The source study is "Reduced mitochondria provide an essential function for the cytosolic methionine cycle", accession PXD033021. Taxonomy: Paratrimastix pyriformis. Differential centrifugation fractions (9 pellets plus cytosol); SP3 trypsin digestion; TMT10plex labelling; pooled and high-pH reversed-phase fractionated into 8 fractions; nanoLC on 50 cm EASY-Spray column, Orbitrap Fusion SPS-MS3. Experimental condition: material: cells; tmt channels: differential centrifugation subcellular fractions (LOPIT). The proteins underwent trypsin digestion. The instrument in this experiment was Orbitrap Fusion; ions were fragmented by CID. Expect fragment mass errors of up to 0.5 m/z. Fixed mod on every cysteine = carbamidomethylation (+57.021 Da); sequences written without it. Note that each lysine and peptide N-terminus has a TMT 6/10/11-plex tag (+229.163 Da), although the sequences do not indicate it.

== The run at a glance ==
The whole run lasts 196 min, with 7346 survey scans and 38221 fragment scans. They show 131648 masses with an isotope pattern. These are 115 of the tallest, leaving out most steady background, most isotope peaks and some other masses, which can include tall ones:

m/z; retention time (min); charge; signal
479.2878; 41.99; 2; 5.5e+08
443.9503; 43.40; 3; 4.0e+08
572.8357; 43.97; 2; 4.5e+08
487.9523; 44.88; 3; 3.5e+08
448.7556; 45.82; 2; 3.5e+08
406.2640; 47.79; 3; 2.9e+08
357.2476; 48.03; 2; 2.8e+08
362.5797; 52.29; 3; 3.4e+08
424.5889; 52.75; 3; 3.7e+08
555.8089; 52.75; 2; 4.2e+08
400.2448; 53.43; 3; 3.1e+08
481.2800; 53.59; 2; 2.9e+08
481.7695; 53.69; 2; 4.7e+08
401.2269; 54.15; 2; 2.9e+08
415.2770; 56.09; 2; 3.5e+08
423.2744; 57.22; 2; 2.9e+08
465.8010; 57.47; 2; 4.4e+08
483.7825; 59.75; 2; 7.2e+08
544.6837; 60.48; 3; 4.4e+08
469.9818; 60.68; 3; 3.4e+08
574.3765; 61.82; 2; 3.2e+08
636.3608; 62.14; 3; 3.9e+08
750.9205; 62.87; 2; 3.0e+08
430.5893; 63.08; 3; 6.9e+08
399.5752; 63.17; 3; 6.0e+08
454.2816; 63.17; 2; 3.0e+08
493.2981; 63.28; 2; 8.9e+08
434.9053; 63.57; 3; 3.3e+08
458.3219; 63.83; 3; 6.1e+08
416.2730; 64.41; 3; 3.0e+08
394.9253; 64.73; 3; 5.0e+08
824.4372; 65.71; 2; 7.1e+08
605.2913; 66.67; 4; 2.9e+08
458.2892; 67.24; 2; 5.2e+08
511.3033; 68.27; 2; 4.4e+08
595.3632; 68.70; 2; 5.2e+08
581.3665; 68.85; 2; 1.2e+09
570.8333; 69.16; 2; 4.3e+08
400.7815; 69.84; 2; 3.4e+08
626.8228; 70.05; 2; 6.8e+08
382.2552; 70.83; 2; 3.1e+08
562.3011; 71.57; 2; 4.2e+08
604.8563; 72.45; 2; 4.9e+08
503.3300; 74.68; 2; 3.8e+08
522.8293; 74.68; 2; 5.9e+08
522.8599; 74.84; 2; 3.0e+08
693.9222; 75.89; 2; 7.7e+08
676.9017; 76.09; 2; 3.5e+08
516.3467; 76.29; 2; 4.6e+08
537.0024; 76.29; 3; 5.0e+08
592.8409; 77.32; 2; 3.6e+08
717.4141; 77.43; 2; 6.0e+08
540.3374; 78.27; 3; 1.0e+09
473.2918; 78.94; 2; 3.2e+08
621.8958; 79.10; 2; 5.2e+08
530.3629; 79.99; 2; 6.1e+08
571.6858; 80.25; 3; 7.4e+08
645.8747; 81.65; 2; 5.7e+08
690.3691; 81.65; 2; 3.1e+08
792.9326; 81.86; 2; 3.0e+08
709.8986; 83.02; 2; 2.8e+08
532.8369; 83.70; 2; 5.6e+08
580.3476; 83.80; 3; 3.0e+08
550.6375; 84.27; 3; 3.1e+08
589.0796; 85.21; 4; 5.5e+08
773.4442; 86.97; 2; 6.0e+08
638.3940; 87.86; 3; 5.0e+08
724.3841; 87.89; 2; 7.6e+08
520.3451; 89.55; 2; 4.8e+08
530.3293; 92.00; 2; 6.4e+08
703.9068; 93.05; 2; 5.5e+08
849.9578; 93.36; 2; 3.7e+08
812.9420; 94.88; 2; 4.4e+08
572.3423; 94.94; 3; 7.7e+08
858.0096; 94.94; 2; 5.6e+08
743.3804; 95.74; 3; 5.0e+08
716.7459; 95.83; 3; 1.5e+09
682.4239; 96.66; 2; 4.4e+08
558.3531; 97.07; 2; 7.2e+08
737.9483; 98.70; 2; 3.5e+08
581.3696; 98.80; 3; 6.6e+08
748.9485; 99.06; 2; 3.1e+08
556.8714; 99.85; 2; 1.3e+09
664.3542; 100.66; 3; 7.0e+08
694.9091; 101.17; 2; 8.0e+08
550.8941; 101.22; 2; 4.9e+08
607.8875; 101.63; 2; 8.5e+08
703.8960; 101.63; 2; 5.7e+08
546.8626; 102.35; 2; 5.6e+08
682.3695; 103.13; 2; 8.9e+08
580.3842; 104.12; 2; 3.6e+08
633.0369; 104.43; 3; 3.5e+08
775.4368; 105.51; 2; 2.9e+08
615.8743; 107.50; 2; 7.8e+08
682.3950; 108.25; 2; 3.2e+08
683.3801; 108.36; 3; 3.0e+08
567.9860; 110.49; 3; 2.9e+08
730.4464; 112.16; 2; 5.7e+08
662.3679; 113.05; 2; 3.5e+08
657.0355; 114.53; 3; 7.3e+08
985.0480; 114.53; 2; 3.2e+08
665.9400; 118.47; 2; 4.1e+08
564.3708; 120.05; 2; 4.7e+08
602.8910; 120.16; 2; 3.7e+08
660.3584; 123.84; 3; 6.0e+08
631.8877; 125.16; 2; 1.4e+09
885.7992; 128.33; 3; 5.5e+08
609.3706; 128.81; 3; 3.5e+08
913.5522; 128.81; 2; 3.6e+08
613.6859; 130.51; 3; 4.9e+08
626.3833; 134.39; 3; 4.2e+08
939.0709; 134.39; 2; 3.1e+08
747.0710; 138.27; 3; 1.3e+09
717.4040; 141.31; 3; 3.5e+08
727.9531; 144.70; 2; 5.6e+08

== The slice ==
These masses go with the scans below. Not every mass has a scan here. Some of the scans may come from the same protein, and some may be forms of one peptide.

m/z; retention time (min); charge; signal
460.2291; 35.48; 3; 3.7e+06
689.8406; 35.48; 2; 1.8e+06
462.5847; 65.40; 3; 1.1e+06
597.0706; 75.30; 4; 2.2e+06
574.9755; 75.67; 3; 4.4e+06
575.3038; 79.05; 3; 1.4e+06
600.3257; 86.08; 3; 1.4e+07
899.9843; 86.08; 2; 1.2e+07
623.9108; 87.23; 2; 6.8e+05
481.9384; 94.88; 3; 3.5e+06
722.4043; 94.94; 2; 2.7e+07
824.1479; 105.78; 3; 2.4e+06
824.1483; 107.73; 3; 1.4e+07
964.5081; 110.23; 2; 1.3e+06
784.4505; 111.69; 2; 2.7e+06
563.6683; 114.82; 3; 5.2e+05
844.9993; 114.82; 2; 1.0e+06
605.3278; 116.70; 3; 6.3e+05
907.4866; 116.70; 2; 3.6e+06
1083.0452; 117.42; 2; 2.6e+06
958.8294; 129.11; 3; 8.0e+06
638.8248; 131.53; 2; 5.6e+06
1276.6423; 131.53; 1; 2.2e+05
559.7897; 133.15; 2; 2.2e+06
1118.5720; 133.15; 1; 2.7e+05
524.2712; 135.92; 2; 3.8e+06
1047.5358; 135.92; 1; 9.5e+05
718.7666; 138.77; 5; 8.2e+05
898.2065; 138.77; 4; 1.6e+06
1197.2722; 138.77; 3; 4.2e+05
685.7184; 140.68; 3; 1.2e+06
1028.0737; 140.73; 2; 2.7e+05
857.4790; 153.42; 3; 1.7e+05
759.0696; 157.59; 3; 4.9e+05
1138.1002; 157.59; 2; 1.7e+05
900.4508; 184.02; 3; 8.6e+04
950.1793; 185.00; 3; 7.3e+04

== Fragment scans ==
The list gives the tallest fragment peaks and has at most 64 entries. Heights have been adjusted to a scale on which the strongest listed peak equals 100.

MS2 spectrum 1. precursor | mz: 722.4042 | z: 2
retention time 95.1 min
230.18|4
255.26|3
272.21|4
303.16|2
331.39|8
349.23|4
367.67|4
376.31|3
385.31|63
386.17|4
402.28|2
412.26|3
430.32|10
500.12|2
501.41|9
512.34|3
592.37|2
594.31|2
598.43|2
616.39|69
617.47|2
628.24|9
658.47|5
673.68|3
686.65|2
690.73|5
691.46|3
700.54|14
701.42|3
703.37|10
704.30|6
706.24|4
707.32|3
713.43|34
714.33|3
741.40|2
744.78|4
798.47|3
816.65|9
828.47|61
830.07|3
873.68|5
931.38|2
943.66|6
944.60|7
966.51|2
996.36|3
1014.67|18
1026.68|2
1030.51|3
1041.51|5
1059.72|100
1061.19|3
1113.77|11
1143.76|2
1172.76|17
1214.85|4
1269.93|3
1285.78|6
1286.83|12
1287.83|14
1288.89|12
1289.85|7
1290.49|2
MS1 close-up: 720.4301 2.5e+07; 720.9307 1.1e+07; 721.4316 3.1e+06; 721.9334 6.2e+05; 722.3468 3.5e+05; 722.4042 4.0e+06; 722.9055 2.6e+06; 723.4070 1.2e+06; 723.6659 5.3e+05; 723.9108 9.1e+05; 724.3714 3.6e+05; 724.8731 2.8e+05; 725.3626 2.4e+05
Candidate: TVADSIGADLPR
Confidence: 99%
Could also be: none
Assignments:
255.26: y2-NH3
272.21: y2
303.16: a1
331.39: b1
385.31: y3
386.17: y3 isotope
402.28: a2
412.26: b2-H2O
430.32: b2
501.41: b3
598.43: b4-H2O
616.39: b4
617.47: b4 isotope
628.24: y6
703.37: b5
713.43: parent-H2O++
741.40: y7
798.47: b6-H2O
816.65: b6
828.47: y8
873.68: b7
943.66: y9
944.60: b8
1014.67: y10
1041.51: b9-H2O
1059.72: b9
1113.77: y11
1172.76: b10
1269.93: b11

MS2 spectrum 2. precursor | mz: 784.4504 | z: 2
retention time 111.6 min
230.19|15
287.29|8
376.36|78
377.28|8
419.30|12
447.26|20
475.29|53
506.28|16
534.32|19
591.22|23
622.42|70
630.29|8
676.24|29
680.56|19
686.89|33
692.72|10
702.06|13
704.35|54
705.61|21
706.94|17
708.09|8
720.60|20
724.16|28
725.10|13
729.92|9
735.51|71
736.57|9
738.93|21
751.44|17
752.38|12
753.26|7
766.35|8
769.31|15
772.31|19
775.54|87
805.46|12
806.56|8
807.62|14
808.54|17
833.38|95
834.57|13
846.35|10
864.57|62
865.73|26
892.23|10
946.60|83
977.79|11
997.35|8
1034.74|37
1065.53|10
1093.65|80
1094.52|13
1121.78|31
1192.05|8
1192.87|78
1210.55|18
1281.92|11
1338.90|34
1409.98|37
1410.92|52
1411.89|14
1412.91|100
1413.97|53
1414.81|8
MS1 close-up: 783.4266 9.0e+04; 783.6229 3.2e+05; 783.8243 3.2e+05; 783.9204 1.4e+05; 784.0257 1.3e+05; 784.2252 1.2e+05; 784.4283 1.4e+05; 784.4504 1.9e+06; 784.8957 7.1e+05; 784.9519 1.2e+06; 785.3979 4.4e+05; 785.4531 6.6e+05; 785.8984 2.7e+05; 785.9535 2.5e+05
Candidate: GCSGIELFVK
Confidence: 99%
Could also be: none
Assignments:
287.29: b1
376.36: y1
377.28: y1 isotope
419.30: a2
447.26: b2
475.29: y2
506.28: a3
534.32: b3
591.22: b4
622.42: y3
704.35: b5
735.51: y4
736.57: y4 isotope
775.54: parent-H2O++
805.46: a6
833.38: b6
834.57: b6 isotope
864.57: y5
865.73: y5 isotope
946.60: b7
977.79: y6
1034.74: y7
1093.65: b8
1094.52: b8 isotope
1121.78: y8
1192.87: b9
1281.92: y9

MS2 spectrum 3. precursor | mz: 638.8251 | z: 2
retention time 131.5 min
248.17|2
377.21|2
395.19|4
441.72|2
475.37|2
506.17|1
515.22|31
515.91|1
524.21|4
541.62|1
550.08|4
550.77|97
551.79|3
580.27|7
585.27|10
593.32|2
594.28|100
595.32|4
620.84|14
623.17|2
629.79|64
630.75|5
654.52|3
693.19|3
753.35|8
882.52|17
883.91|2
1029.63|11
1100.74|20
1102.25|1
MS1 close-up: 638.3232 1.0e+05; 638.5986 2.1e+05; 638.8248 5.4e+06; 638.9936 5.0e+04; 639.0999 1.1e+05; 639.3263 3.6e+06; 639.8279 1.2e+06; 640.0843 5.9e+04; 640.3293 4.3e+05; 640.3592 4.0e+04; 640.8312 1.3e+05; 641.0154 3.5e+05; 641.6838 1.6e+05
Candidate: GFGYVEFASA
Confidence: 99%
Could also be: none
Assignments:
248.17: y3
377.21: y4-H2O
395.19: y4
524.21: y5
629.79: parent-H2O++
654.52: b4
753.35: b5
882.52: b6
1029.63: b7
1100.74: b8

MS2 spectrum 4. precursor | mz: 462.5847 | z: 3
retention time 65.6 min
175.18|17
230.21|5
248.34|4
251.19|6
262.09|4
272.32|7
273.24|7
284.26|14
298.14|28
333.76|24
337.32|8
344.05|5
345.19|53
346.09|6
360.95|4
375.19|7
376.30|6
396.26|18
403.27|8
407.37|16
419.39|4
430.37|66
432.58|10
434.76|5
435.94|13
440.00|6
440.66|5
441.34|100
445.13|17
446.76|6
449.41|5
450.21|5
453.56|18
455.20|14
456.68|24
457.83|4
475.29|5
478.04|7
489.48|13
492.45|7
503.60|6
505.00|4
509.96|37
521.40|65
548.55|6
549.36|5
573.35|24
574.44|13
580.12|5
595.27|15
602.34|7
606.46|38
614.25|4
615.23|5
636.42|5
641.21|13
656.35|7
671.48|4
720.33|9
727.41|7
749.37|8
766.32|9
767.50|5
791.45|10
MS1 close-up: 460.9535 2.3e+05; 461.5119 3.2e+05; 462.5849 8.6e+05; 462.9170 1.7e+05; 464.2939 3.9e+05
Candidate: DLHAM[Oxidation]GLIDR
Confidence: 99%
Could also be: none
Assignments:
175.18: y1
298.14: b3++
333.76: b4++
345.19: b1
396.26: y7++
403.27: y3
407.37: b5++
430.37: a2
435.94: b6++
492.45: b7++
521.40: y9++
573.35: y5
595.27: b3
606.46: b9++
720.33: y6
791.45: y7

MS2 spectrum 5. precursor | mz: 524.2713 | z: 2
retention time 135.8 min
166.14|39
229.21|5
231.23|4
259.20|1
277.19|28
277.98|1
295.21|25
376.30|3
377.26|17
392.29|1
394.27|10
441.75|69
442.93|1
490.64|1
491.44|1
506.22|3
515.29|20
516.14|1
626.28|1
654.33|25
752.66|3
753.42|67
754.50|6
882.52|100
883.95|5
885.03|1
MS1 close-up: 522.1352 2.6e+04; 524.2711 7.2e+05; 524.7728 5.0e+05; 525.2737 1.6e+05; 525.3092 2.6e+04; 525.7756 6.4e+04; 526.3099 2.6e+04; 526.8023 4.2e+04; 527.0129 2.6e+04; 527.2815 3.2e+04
Against scan 3, this peptide measures about 229.11 Da lighter. Shared peaks include scan 3's b4, b5 and b6. Shifted by that mass: scan 3's y4 to 166.14 (y1 here), y5 to 295.21 (y2 here).
Candidate: GFGYVEF
Confidence: 98%
Could also be: none
Assignments:
166.14: y1
277.19: y2-H2O
295.21: y2
376.30: y3-H2O
377.26: y3-NH3
394.27: y3
515.29: parent-H2O++
654.33: b4
753.42: b5
754.50: b5 isotope
882.52: b6

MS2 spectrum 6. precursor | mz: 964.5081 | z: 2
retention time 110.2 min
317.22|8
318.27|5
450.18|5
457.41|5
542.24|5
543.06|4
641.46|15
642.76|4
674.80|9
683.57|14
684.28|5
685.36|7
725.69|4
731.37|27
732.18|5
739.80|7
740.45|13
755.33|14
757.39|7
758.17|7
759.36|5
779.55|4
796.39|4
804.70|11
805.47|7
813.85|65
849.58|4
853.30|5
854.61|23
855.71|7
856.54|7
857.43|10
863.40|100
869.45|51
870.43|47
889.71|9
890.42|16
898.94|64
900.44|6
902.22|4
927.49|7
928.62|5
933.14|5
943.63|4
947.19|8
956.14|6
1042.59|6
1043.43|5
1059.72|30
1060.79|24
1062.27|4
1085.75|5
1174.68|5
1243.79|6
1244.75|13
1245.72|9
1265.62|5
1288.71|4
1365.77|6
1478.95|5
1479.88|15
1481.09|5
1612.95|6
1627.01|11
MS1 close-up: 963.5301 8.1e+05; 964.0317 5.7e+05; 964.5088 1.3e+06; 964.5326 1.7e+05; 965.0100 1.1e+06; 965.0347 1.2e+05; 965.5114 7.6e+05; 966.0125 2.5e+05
Candidate: SPQVNNPPSNTLFVAN
Confidence: 90%
Could also be: none
Assignments:
317.22: b1
450.18: y4
542.24: b3
641.46: b4
755.33: b5
869.45: b6
1042.59: y10-NH3
1043.43: y10-NH3 isotope
1059.72: y10
1060.79: y10 isotope
1365.77: b11
1478.95: b12

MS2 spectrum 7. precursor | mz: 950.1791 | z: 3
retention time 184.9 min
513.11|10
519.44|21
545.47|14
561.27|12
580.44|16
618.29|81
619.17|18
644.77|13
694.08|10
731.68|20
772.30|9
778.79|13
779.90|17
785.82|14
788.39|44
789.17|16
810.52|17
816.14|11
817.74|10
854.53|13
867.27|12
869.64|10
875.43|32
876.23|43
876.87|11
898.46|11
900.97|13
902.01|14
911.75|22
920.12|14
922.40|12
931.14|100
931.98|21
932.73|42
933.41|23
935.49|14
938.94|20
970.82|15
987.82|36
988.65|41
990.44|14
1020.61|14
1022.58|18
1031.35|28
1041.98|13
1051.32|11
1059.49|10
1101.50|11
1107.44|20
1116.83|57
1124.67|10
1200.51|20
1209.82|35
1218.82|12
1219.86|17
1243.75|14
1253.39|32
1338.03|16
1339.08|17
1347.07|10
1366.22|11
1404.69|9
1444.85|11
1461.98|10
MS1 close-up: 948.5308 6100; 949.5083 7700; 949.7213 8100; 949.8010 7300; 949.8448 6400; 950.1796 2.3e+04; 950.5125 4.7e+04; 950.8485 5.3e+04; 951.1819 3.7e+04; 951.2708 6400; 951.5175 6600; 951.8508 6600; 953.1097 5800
Candidate: FAAPDW[Trp->Kynurenin]VVVSVGDGNIISGIWSGLR
Confidence: 80%
Could also be: none
Assignments:
519.44: b3
618.29: y5
619.17: y5 isotope
731.68: b12++ or y6
788.39: y7
816.14: y16++
817.74: b14++
875.43: y8
931.14: b16++
987.82: b17++
988.65: y9
1020.61: b7
1031.35: b18++
1059.49: b19++ or y20++
1218.82: b9
1338.03: b24++
1404.69: b11
1444.85: y14
1461.98: b12

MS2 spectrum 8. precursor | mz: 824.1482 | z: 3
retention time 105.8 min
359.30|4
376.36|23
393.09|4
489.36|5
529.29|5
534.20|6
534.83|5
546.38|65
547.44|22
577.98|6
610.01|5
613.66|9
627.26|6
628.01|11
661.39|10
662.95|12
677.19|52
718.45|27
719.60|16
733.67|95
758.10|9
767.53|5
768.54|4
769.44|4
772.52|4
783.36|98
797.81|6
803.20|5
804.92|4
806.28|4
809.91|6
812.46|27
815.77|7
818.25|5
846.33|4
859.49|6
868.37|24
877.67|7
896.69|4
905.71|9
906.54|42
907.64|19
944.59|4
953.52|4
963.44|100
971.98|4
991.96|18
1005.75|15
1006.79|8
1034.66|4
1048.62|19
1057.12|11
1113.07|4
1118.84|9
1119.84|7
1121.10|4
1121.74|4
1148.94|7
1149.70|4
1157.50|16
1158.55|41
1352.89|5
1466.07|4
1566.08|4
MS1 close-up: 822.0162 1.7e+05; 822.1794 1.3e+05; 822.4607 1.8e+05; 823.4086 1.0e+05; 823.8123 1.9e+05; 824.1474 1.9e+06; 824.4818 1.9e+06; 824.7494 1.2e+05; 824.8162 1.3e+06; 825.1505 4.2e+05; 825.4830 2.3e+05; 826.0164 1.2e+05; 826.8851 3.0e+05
Candidate: EGIVRPGESVVLVSTGN[Deamidated]GLK
Confidence: 99%
Could also be: none
Assignments:
376.36: y1
489.36: y2
529.29: b3
546.38: y3
547.44: y3 isotope
577.98: b9++
661.39: y4
677.19: b11++
718.45: y5
719.60: y5 isotope
733.67: b12++
758.10: y13-H2O++
783.36: b13++
868.37: b15-H2O++ or b15-NH3++
896.69: b16-H2O++
905.71: b16++
906.54: y7
907.64: y7 isotope
963.44: b17++
991.96: b18++
1005.75: y8
1006.79: y8 isotope
1118.84: y9
1119.84: y9 isotope
1352.89: b11

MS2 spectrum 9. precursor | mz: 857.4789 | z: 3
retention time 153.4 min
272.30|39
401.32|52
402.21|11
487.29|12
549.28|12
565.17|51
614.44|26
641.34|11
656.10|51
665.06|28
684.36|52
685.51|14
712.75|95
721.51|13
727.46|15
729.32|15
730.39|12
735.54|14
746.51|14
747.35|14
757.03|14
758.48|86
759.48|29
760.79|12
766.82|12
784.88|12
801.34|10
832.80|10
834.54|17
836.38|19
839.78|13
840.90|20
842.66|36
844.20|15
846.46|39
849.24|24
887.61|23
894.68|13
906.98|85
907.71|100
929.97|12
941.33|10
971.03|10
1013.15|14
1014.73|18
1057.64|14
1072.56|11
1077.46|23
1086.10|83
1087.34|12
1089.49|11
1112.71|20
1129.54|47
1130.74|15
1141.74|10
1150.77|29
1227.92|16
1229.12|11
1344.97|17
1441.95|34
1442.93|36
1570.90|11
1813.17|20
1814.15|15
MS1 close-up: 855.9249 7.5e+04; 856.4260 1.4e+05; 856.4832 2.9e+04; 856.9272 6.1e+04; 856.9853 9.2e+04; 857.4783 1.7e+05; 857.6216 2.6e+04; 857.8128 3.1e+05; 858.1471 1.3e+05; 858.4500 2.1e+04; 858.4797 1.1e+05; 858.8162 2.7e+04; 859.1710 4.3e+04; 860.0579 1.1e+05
Candidate: ANVGLPIYAVTIQNEPLFEPR
Confidence: 99%
Could also be: none
Assignments:
272.30: y2
401.32: y3
402.21: y3 isotope
565.17: b9++ or y9++
614.44: b10++
656.10: b11-H2O++
665.06: b11++
684.36: b5
685.51: b5 isotope
712.75: b12-H2O++
721.51: b12++
758.48: y6
759.48: y6 isotope
842.66: b14++
887.61: y7
894.68: b7
906.98: b15++
1057.64: b8
1086.10: b18++
1112.71: y9-NH3
1129.54: y9
1227.92: b10
1229.12: b10 isotope
1441.95: b12
1442.93: y12
1813.17: b15
1814.15: b15 isotope

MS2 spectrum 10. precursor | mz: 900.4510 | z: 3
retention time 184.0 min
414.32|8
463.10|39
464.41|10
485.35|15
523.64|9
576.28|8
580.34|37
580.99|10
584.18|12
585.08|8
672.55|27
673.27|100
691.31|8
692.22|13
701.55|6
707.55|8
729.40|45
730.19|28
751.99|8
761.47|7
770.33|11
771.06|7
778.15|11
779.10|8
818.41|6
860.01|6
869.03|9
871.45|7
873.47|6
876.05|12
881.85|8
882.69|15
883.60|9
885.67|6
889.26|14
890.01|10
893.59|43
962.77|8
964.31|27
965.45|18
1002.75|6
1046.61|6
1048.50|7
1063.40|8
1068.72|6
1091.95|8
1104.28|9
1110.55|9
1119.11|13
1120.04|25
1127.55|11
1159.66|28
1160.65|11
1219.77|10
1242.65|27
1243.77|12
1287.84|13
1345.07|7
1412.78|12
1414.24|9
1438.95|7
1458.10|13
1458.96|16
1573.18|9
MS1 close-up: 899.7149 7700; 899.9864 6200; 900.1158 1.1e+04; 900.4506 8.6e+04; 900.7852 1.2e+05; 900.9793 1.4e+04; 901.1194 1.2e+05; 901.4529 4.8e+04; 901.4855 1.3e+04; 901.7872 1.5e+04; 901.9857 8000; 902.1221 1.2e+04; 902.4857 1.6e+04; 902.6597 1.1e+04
Candidate: LAAVWEFIQGIDYADSDICQR
Confidence: 99%
Could also be: none
Assignments:
414.32: b2
463.10: y3
485.35: b3
576.28: y4
580.34: b8++
673.27: b10++
691.31: y5
729.40: b11++
761.47: y6-NH3
771.06: y13++
778.15: b12-H2O++ or y6
818.41: y14-H2O++
893.59: y7
964.31: y8
1046.61: b7
1110.55: y9-NH3 or b18-H2O++
1119.11: b18++
1127.55: y9
1159.66: b8
1160.65: b8 isotope
1242.65: y10
1243.77: y10 isotope
1287.84: b9
1345.07: b10
1412.78: y12
1458.10: b11

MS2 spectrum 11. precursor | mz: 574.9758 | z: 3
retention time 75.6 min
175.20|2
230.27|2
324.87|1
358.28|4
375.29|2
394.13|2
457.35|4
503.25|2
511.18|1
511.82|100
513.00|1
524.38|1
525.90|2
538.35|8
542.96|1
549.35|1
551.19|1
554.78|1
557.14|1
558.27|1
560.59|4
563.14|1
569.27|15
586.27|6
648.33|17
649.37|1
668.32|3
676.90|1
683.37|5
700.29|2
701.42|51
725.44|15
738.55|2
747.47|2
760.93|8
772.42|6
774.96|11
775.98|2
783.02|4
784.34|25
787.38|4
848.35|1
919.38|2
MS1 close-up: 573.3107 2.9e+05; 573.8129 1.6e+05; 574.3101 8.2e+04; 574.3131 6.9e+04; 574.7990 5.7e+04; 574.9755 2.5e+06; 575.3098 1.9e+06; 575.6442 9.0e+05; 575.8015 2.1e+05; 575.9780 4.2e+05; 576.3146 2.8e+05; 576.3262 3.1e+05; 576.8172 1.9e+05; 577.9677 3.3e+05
Candidate: QVEDAFRPYNVR
Confidence: 99%
Could also be: none
Assignments:
175.20: y1
358.28: b1
457.35: b2
511.82: y8++
538.35: b7++
586.27: b3
648.33: y5
649.37: y5 isotope
668.32: b9++
701.42: b4
725.44: b10++
772.42: b5
774.96: b11++

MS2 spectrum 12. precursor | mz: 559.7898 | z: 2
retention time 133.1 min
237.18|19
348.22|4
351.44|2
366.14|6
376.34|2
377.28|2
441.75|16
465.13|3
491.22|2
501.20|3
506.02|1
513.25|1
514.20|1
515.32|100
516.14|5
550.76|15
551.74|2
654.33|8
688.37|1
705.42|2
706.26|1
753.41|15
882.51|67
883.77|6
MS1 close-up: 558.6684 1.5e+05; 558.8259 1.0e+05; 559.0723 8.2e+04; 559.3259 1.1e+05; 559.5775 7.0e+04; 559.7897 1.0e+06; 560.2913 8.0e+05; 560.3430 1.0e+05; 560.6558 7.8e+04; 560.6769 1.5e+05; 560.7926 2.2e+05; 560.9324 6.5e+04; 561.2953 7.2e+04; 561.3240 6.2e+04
Against scan 5, the neutral mass is about 71.04 Da heavier. The peaks in common include scan 5's b4, b5 and b6. Shifted by that mass: that scan's y1 to 237.18 (y2 here), y2 to 366.14 (y3 here), y3 to 465.13 (y4 here).
Candidate: GFGYVEFA
Confidence: 99%
Could also be: none
Assignments:
237.18: y2
348.22: y3-H2O
366.14: y3
465.13: y4
491.22: b3
550.76: parent-H2O++
654.33: b4
753.41: b5
882.51: b6

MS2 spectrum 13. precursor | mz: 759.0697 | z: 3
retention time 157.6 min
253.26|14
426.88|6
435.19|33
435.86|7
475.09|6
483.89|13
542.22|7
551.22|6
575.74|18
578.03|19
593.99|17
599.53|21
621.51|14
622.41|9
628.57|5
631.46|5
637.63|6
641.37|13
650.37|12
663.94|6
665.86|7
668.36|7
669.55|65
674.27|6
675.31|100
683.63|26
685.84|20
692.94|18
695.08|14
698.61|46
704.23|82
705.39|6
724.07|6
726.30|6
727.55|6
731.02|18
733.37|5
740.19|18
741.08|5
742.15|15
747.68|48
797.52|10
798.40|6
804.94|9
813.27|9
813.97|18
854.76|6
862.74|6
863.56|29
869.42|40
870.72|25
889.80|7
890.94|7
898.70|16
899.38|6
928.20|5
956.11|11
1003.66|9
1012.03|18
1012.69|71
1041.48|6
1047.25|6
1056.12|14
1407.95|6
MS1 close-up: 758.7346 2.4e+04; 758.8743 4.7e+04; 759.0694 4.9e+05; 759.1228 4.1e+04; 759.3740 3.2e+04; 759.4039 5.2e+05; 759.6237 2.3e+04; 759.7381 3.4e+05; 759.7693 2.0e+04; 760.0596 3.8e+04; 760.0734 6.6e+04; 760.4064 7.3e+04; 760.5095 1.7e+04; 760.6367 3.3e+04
Relative to scan 6, the neutral mass is about 347.19 Da heavier. Recurring here: scan 6's b3, b4 and b6. Shifted by that mass: that scan's y4 to 797.52 (y7 here).
Candidate: SPQVNNPPSNTLFVANLSF
Confidence: 90%
Could also be: none
Assignments:
253.26: y2
435.19: b6++
483.89: b7++
542.22: b3
551.22: y5
575.74: b9++
641.37: b4
650.37: y6
674.27: b11-H2O++
683.63: b11++
731.02: b12-H2O++
740.19: b12++
797.52: y7
798.40: y7 isotope
813.27: b13++
869.42: b6
898.70: b15++
1012.03: b17++

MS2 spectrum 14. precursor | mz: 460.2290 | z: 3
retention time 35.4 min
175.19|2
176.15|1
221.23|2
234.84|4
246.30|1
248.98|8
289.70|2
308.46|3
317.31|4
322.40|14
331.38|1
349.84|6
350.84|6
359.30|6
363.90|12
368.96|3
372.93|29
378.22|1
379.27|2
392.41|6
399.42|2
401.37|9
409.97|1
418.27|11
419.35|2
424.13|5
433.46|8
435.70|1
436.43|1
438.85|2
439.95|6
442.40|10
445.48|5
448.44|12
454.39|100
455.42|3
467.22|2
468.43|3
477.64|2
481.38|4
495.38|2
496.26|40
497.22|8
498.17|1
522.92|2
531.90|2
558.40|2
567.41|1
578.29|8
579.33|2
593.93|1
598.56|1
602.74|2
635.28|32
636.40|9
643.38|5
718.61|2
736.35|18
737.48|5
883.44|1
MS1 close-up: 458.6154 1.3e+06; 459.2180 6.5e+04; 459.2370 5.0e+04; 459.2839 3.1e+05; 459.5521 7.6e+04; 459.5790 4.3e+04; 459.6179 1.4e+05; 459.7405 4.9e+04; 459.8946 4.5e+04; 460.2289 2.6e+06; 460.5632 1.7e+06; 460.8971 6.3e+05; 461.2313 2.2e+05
Candidate: EHFTGCTAAR
Confidence: 99%
Could also be: none
Assignments:
175.19: y1
317.31: y3
322.40: b3++
359.30: b1
363.90: b4-H2O++
372.93: b4++
401.37: b5++
418.27: y4
419.35: y4 isotope
433.46: y8-H2O++
442.40: y8++
454.39: parent-H2O+++
481.38: b6++
496.26: b2
497.22: b2 isotope
558.40: b8-H2O++
578.29: y5
579.33: y5 isotope
602.74: b9++
635.28: y6
636.40: y6 isotope
643.38: b3
736.35: y7
737.48: y7 isotope
883.44: y8

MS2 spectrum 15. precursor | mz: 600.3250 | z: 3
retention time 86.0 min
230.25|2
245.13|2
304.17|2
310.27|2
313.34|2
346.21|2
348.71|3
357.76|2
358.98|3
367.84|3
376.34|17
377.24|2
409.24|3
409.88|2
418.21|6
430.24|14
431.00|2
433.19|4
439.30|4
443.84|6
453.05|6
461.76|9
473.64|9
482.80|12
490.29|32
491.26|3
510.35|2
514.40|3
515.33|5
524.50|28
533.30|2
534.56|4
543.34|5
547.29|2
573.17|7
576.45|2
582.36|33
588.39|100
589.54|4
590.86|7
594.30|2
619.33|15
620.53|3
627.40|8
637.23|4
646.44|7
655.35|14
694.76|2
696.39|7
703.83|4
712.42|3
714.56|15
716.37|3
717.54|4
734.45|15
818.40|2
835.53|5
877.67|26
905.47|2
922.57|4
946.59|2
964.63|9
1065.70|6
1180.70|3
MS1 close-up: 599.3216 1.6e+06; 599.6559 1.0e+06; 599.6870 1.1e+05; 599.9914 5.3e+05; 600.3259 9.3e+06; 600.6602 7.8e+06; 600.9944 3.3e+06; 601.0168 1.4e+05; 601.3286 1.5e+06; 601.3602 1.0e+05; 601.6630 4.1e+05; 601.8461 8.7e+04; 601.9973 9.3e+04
Candidate: IGNLSYSTDENK
Confidence: 99%
Could also be: none
Assignments:
310.27: y3++
367.84: y4++
376.34: y1
377.24: y1 isotope
430.24: b6-H2O++
439.30: b6++
461.76: y6++
482.80: b7++
490.29: y2
491.26: y2 isotope
514.40: b3
524.50: b8-H2O++
543.34: y7++
590.86: b9++
619.33: y3
627.40: b4
655.35: b10++
696.39: b5-H2O
712.42: b11++
714.56: b5
716.37: y4-H2O
734.45: y4
835.53: y5
877.67: b6
922.57: y6
946.59: b7-H2O
964.63: b7
1065.70: b8
1180.70: b9

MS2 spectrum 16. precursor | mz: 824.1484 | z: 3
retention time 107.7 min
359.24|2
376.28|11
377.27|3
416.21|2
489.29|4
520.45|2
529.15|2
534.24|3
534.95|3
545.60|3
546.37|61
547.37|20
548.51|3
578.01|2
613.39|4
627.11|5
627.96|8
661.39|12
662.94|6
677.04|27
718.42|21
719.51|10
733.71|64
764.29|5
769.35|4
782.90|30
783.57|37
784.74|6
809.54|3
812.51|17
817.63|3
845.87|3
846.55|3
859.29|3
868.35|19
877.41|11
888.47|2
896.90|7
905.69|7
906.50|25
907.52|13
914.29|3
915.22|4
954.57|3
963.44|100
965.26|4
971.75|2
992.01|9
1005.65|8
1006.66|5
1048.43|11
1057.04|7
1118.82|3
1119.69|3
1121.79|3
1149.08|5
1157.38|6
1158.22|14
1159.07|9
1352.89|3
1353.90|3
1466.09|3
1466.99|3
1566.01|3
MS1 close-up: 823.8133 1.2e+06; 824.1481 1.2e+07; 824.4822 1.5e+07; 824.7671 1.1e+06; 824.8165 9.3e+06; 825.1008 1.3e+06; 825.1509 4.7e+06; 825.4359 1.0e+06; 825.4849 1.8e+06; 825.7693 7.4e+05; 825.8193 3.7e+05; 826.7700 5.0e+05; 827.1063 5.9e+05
Same precursor as scan 8, but 2 min later. The peaks in common include scan 8's b18++, y1, y2, y3, y4, y5, y7 and y8.
Candidate: EGIVRPGESVVLVSTGN[Deamidated]GLK
Confidence: 99%
Could also be: none
Assignments:
376.28: y1
377.27: y1 isotope
416.21: b2
489.29: y2
546.37: y3
547.37: y3 isotope
578.01: b9++
661.39: y4
677.04: b11++
718.42: y5
719.51: y5 isotope
733.71: b12++
782.90: b13++
868.35: b15-H2O++ or b15-NH3++
877.41: b15++
888.47: y7-H2O
905.69: b16++
906.50: y7
907.52: y7 isotope
963.44: b17++
971.75: y17++
992.01: b18++
1005.65: y8
1006.66: y8 isotope
1048.43: b19++ or y19-NH3++
1352.89: b11

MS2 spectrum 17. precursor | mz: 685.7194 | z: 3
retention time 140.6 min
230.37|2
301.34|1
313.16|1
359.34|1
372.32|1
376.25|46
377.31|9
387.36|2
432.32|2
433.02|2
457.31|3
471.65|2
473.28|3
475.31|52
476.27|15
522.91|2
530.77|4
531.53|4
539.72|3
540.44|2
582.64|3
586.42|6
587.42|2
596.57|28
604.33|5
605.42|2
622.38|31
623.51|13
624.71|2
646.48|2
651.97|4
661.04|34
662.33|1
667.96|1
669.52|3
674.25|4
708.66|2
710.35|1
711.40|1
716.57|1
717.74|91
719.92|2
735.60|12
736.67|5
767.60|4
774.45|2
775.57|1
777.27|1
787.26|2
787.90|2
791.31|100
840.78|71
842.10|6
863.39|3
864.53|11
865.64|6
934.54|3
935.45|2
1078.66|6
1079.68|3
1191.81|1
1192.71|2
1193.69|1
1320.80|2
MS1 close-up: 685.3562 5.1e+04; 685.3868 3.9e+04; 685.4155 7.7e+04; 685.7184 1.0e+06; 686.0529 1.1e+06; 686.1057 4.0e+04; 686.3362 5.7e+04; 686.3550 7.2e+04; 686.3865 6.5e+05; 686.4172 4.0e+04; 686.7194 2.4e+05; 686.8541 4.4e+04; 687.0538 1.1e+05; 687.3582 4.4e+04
Relative to scan 2, this peptide measures about 487.25 Da heavier. Recurring here: that scan's y1, y2, y3 and y5. Moved by the same mass: scan 2's b1 to 774.45 (b6 here), b2 to 934.54 (b7 here), b4 to 1078.66 (b9 here).
Candidate: AATLMGCSGIELFVK
Confidence: 99%
Could also be: none
Assignments:
376.25: y1
377.31: y1 isotope
457.31: y2-H2O
473.28: b3
475.31: y2
476.27: y2 isotope
530.77: b9-H2O++
539.72: b9++
586.42: b4
587.42: b4 isotope
596.57: b10++
622.38: y3
623.51: y3 isotope
651.97: b11-H2O++
661.04: b11++
708.66: b12-H2O++
717.74: b12++
735.60: y4 or y11++
774.45: b6
775.57: b6 isotope
791.31: b13++
840.78: b14++
864.53: y5
865.64: y5 isotope
934.54: b7
935.45: b7 isotope
1078.66: b9
1079.68: b9 isotope

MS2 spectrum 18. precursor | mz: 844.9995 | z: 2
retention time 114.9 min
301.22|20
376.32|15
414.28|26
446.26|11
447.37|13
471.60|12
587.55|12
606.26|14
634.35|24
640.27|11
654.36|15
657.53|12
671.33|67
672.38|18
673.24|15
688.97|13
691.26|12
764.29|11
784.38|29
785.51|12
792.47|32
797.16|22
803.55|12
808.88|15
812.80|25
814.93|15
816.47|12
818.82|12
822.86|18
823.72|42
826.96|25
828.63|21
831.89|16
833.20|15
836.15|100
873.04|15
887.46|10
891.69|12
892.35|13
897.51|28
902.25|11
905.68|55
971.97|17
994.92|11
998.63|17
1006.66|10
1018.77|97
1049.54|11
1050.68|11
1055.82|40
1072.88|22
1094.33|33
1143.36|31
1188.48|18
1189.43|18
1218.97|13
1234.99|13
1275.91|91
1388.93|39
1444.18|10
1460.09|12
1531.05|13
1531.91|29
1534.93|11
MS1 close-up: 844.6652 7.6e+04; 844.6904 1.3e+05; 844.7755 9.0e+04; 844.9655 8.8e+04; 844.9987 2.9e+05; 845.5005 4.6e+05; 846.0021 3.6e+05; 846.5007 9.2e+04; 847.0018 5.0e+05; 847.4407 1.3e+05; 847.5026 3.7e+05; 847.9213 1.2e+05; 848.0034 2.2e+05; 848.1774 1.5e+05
Candidate: AIGYGTLLPTVQAR
Confidence: 99%
Could also be: none
Assignments:
301.22: b1
414.28: b2
606.26: a4
634.35: b4
654.36: y6-NH3
671.33: y6
672.38: y6 isotope
691.26: b5
784.38: y7
785.51: y7 isotope
792.47: b6
836.15: parent-H2O++
887.46: b7-H2O
897.51: y8
905.68: b7
998.63: y9
1018.77: b8
1055.82: y10
1275.91: y12
1388.93: y13

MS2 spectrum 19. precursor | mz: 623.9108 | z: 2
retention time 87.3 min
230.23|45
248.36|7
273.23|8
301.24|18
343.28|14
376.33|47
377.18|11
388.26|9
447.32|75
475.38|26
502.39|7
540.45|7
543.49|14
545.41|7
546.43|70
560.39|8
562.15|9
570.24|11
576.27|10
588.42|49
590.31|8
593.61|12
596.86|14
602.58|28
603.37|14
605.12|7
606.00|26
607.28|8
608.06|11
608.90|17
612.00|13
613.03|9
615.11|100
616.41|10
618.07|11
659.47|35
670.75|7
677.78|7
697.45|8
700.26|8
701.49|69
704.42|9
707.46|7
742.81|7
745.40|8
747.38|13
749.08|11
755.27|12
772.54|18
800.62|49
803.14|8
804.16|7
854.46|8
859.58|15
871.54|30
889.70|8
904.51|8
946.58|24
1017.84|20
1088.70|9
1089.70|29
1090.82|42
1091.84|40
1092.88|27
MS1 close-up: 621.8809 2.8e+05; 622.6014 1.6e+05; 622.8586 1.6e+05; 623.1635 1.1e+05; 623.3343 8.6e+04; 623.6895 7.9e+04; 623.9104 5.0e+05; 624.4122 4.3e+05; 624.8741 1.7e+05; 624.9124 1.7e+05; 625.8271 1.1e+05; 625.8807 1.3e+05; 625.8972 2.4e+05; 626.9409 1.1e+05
Candidate: ASSLLVAK
Confidence: 99%
Could also be: none
Assignments:
273.23: a1
301.24: b1
376.33: y1
377.18: y1 isotope
388.26: b2
447.32: y2 or a3
475.38: b3
546.43: y3
560.39: a4
588.42: b4
615.11: parent-H2O++
659.47: y4
701.49: b5
772.54: y5
800.62: b6
859.58: y6
871.54: b7
946.58: y7

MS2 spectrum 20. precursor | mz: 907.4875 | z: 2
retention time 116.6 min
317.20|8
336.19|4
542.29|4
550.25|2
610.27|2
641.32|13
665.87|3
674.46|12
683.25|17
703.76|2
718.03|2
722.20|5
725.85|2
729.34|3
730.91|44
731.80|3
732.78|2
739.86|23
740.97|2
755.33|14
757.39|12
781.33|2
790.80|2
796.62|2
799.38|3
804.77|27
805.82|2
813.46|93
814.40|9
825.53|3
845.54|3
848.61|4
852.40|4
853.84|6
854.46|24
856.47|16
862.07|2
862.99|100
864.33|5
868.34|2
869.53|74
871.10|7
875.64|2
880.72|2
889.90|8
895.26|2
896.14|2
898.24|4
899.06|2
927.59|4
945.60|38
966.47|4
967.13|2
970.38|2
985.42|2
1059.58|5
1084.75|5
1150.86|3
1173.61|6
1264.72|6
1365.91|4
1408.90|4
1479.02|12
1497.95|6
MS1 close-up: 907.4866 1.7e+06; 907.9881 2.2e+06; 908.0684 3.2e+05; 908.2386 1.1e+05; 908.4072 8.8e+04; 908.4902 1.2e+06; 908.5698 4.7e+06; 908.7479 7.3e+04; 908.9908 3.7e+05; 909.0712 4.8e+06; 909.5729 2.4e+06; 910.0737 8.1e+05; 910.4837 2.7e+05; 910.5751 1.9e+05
Compared with scan 6, the neutral mass is about 114.04 Da lighter. Recurring here: scan 6's b1, b3, b4, b5, b6 and b12. Moved by the same mass: that scan's y4 to 336.19 (y3 here), y10 to 945.60 (y9 here).
Candidate: SPQVNNPPSNTLFVA
Confidence: 99%
Could also be: none
Assignments:
317.20: b1
336.19: y3
542.29: b3
641.32: b4
755.33: b5
848.61: y8
852.40: b6-NH3
869.53: b6
927.59: y9-H2O
945.60: y9
966.47: b7
1059.58: y10
1173.61: y11
1264.72: b10
1479.02: b12
1497.95: y14

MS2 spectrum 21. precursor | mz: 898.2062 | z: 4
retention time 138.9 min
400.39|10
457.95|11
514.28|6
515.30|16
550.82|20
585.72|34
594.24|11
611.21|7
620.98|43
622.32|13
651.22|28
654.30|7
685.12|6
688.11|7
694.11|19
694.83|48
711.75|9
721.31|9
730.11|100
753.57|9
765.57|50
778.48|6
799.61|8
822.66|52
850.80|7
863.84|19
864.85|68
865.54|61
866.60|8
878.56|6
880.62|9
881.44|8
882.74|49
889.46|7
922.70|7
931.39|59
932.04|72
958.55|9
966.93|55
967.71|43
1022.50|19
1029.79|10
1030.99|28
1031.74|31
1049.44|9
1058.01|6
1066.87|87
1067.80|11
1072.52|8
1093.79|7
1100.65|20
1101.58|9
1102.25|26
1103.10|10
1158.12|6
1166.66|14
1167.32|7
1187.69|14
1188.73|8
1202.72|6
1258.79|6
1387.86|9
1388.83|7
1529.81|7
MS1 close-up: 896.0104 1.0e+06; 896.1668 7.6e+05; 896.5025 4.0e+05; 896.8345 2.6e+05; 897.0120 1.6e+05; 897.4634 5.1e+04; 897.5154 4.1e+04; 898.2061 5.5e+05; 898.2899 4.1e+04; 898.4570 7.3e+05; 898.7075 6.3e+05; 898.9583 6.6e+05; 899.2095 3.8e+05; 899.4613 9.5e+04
Relative to scan 3, this peptide measures about 2313.16 Da heavier. Recurring here: that scan's b4, b5 and b8.
Candidate: GFGYVEFASAEAAQAAM[Oxidation]NAASGSEIDGRPIK
Confidence: 99%
Could also be: none
Assignments:
400.39: y5++
457.95: y6++
514.28: y7++
515.30: b7++
550.82: b8++
622.32: y9++
651.22: y10++
654.30: b4
711.75: y19+++
730.11: y12++ or b12++
753.57: b5
765.57: y13++ or b13++
799.61: y5
822.66: y14++
864.85: b15++
922.70: y16-H2O++
931.39: y16++
966.93: y17++
1030.99: y18++ or b18++
1066.87: y19++ or b19++
1100.65: b8
1101.58: b8 isotope
1102.25: y20++ or b20++
1166.66: y21++
1187.69: b9
1188.73: b9 isotope
1258.79: b10
1387.86: y11
1388.83: y11 isotope

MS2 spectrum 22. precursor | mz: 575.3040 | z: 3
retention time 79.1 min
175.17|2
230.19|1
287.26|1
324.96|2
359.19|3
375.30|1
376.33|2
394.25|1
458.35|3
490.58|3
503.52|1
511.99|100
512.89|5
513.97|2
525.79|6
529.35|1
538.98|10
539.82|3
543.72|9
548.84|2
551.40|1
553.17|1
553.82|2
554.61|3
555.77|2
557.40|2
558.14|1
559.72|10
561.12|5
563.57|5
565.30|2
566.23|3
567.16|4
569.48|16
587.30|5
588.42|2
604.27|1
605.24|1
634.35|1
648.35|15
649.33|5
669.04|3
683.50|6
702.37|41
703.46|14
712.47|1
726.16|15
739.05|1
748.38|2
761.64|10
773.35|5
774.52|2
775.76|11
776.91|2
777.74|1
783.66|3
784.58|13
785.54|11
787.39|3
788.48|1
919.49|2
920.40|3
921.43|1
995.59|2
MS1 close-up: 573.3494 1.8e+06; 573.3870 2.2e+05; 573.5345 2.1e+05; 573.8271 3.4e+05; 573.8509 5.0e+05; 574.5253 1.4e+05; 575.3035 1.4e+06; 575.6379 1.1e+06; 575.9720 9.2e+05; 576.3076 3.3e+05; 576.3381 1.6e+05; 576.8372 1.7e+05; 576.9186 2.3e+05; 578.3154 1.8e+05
Compared with scan 11, the neutral mass is about 0.98 Da heavier. The peaks in common include that scan's y1, y5 and y8++.
Candidate: Q[Deamidated]VEDAFRPYNVR
Confidence: 99%
Could also be: none
Assignments:
175.17: y1
359.19: b1
458.35: b2
511.99: y8++
538.98: b7++
648.35: y5
649.33: y5 isotope
669.04: b9++
683.50: y11++
702.37: b4
703.46: b4 isotope
726.16: b10++
773.35: b5
774.52: b5 isotope
775.76: b11++
787.39: y6-NH3
788.48: y6-NH3 isotope
920.40: b6
921.43: b6 isotope

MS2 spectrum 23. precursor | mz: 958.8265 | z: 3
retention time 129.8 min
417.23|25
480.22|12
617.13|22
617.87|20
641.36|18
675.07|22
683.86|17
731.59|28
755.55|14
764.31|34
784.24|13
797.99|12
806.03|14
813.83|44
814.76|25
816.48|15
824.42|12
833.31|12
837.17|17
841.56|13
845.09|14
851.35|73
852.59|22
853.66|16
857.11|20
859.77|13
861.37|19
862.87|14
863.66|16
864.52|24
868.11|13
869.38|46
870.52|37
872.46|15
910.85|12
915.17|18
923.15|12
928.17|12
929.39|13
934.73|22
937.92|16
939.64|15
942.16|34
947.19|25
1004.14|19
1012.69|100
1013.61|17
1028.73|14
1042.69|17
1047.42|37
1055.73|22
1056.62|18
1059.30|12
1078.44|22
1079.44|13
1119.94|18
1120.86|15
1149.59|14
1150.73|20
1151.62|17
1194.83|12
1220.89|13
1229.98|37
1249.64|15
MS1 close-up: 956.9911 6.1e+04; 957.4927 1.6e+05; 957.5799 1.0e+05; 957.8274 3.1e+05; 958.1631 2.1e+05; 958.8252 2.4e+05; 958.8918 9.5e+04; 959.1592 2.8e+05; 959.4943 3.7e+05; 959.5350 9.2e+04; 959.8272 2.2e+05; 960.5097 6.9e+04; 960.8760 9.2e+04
Candidate: SPQVNN[Deamidated]PPSNTLFVANLSFEANQR
Confidence: 50%
Could also be: SPQVNNPPSN[Deamidated]TLFVANLSFEANQR (25%); SPQVN[Deamidated]NPPSNTLFVANLSFEANQR (10%)
Same sequence; the site is what is uncertain.
Assignments, taking the likeliest candidate:
417.23: y3
617.13: y5
641.36: b4
764.31: y6
813.83: b13++
833.31: y7-H2O
851.35: y7
863.66: b14++
1012.69: b17++
1047.42: b8-NH3 or b18-H2O++
1078.44: y9
1079.44: y9 isotope
1149.59: y10
1229.98: b21++

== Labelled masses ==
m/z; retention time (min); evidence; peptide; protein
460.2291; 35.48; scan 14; EHFTGCTAAR; Nucleolin S homeolog (A0ABQ8UBH7)
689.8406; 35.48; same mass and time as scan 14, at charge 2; EHFTGCTAAR; Nucleolin S homeolog (A0ABQ8UBH7)
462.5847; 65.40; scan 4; DLHAM[Oxidation]GLIDR; Threonine synthase (A0ABQ8UNS8)
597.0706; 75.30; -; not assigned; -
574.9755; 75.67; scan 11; QVEDAFRPYNVR; Nucleolin S homeolog (A0ABQ8UBH7)
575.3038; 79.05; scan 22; Q[Deamidated]VEDAFRPYNVR; Nucleolin S homeolog (A0ABQ8UBH7)
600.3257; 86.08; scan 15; IGNLSYSTDENK; Nucleolin S homeolog (A0ABQ8UBH7)
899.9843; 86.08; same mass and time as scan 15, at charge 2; IGNLSYSTDENK; Nucleolin S homeolog (A0ABQ8UBH7)
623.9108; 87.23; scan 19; ASSLLVAK; Threonine synthase (A0ABQ8UNS8)
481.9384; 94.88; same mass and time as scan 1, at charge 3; TVADSIGADLPR; Threonine synthase (A0ABQ8UNS8)
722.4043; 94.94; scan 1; TVADSIGADLPR; Threonine synthase (A0ABQ8UNS8)
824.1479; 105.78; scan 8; EGIVRPGESVVLVSTGN[Deamidated]GLK; Threonine synthase (A0ABQ8UNS8)
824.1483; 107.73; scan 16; EGIVRPGESVVLVSTGN[Deamidated]GLK; Threonine synthase (A0ABQ8UNS8)
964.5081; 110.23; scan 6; SPQVNNPPSNTLFVAN; Nucleolin S homeolog (A0ABQ8UBH7)
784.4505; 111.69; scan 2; GCSGIELFVK; Threonine synthase (A0ABQ8UNS8)
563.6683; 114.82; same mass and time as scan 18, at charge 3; AIGYGTLLPTVQAR; Glycosyl hydrolase (A0ABQ8U760)
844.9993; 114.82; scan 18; AIGYGTLLPTVQAR; Glycosyl hydrolase (A0ABQ8U760)
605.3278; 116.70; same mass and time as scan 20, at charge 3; SPQVNNPPSNTLFVA; Nucleolin S homeolog (A0ABQ8UBH7)
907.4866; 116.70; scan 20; SPQVNNPPSNTLFVA; Nucleolin S homeolog (A0ABQ8UBH7)
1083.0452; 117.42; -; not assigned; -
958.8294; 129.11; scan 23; SPQVNN[Deamidated]PPSNTLFVANLSFEANQR (site uncertain); Nucleolin S homeolog (A0ABQ8UBH7)
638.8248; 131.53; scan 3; GFGYVEFASA; Nucleolin S homeolog (A0ABQ8UBH7)
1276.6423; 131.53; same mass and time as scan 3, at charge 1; GFGYVEFASA; Nucleolin S homeolog (A0ABQ8UBH7)
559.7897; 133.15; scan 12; GFGYVEFA; Nucleolin S homeolog (A0ABQ8UBH7)
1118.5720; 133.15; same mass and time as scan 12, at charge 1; GFGYVEFA; Nucleolin S homeolog (A0ABQ8UBH7)
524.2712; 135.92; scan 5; GFGYVEF; Nucleolin S homeolog (A0ABQ8UBH7)
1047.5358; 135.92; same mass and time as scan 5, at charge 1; GFGYVEF; Nucleolin S homeolog (A0ABQ8UBH7)
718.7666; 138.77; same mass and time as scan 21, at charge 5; GFGYVEFASAEAAQAAM[Oxidation]NAASGSEIDGRPIK; Nucleolin S homeolog (A0ABQ8UBH7)
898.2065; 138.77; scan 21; GFGYVEFASAEAAQAAM[Oxidation]NAASGSEIDGRPIK; Nucleolin S homeolog (A0ABQ8UBH7)
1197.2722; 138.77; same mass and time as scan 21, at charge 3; GFGYVEFASAEAAQAAM[Oxidation]NAASGSEIDGRPIK; Nucleolin S homeolog (A0ABQ8UBH7)
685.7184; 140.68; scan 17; AATLMGCSGIELFVK; Threonine synthase (A0ABQ8UNS8)
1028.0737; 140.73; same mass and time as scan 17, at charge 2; AATLMGCSGIELFVK; Threonine synthase (A0ABQ8UNS8)
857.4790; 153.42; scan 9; ANVGLPIYAVTIQNEPLFEPR; Glycosyl hydrolase (A0ABQ8U760)
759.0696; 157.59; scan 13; SPQVNNPPSNTLFVANLSF; Nucleolin S homeolog (A0ABQ8UBH7)
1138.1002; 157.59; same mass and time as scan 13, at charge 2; SPQVNNPPSNTLFVANLSF; Nucleolin S homeolog (A0ABQ8UBH7)
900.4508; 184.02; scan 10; LAAVWEFIQGIDYADSDICQR; Alpha-galactosidase (A0ABQ8V192)
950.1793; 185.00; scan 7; FAAPDW[Trp->Kynurenin]VVVSVGDGNIISGIWSGLR (uncertain); Threonine synthase (A0ABQ8UNS8), if the peptide is right

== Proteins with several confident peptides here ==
- Scans 1, 2, 4, 8, 16, 17 and 19: 6 peptides of Threonine synthase (PAPYR_2661, A0ABQ8UNS8). These scans cover residues 88-102, 116-123, 267-276, 312-323 and 379-398 of its 444 residues. Scan 7 may belong here too.
- Scans 3, 5, 6, 11, 12, 13, 14, 15, 20, 21, 22 and 23: 11 peptides of Nucleolin S homeolog (PAPYR_8034, A0ABQ8UBH7). These scans cover residues 176-187, 190-199, 209-239 and 253-288 of its 562 residues.
- Scans 9 and 18: 2 peptides of Glycosyl hydrolase (PAPYR_11776, A0ABQ8U760). These scans cover residues 190-203 and 218-238 of its 489 residues.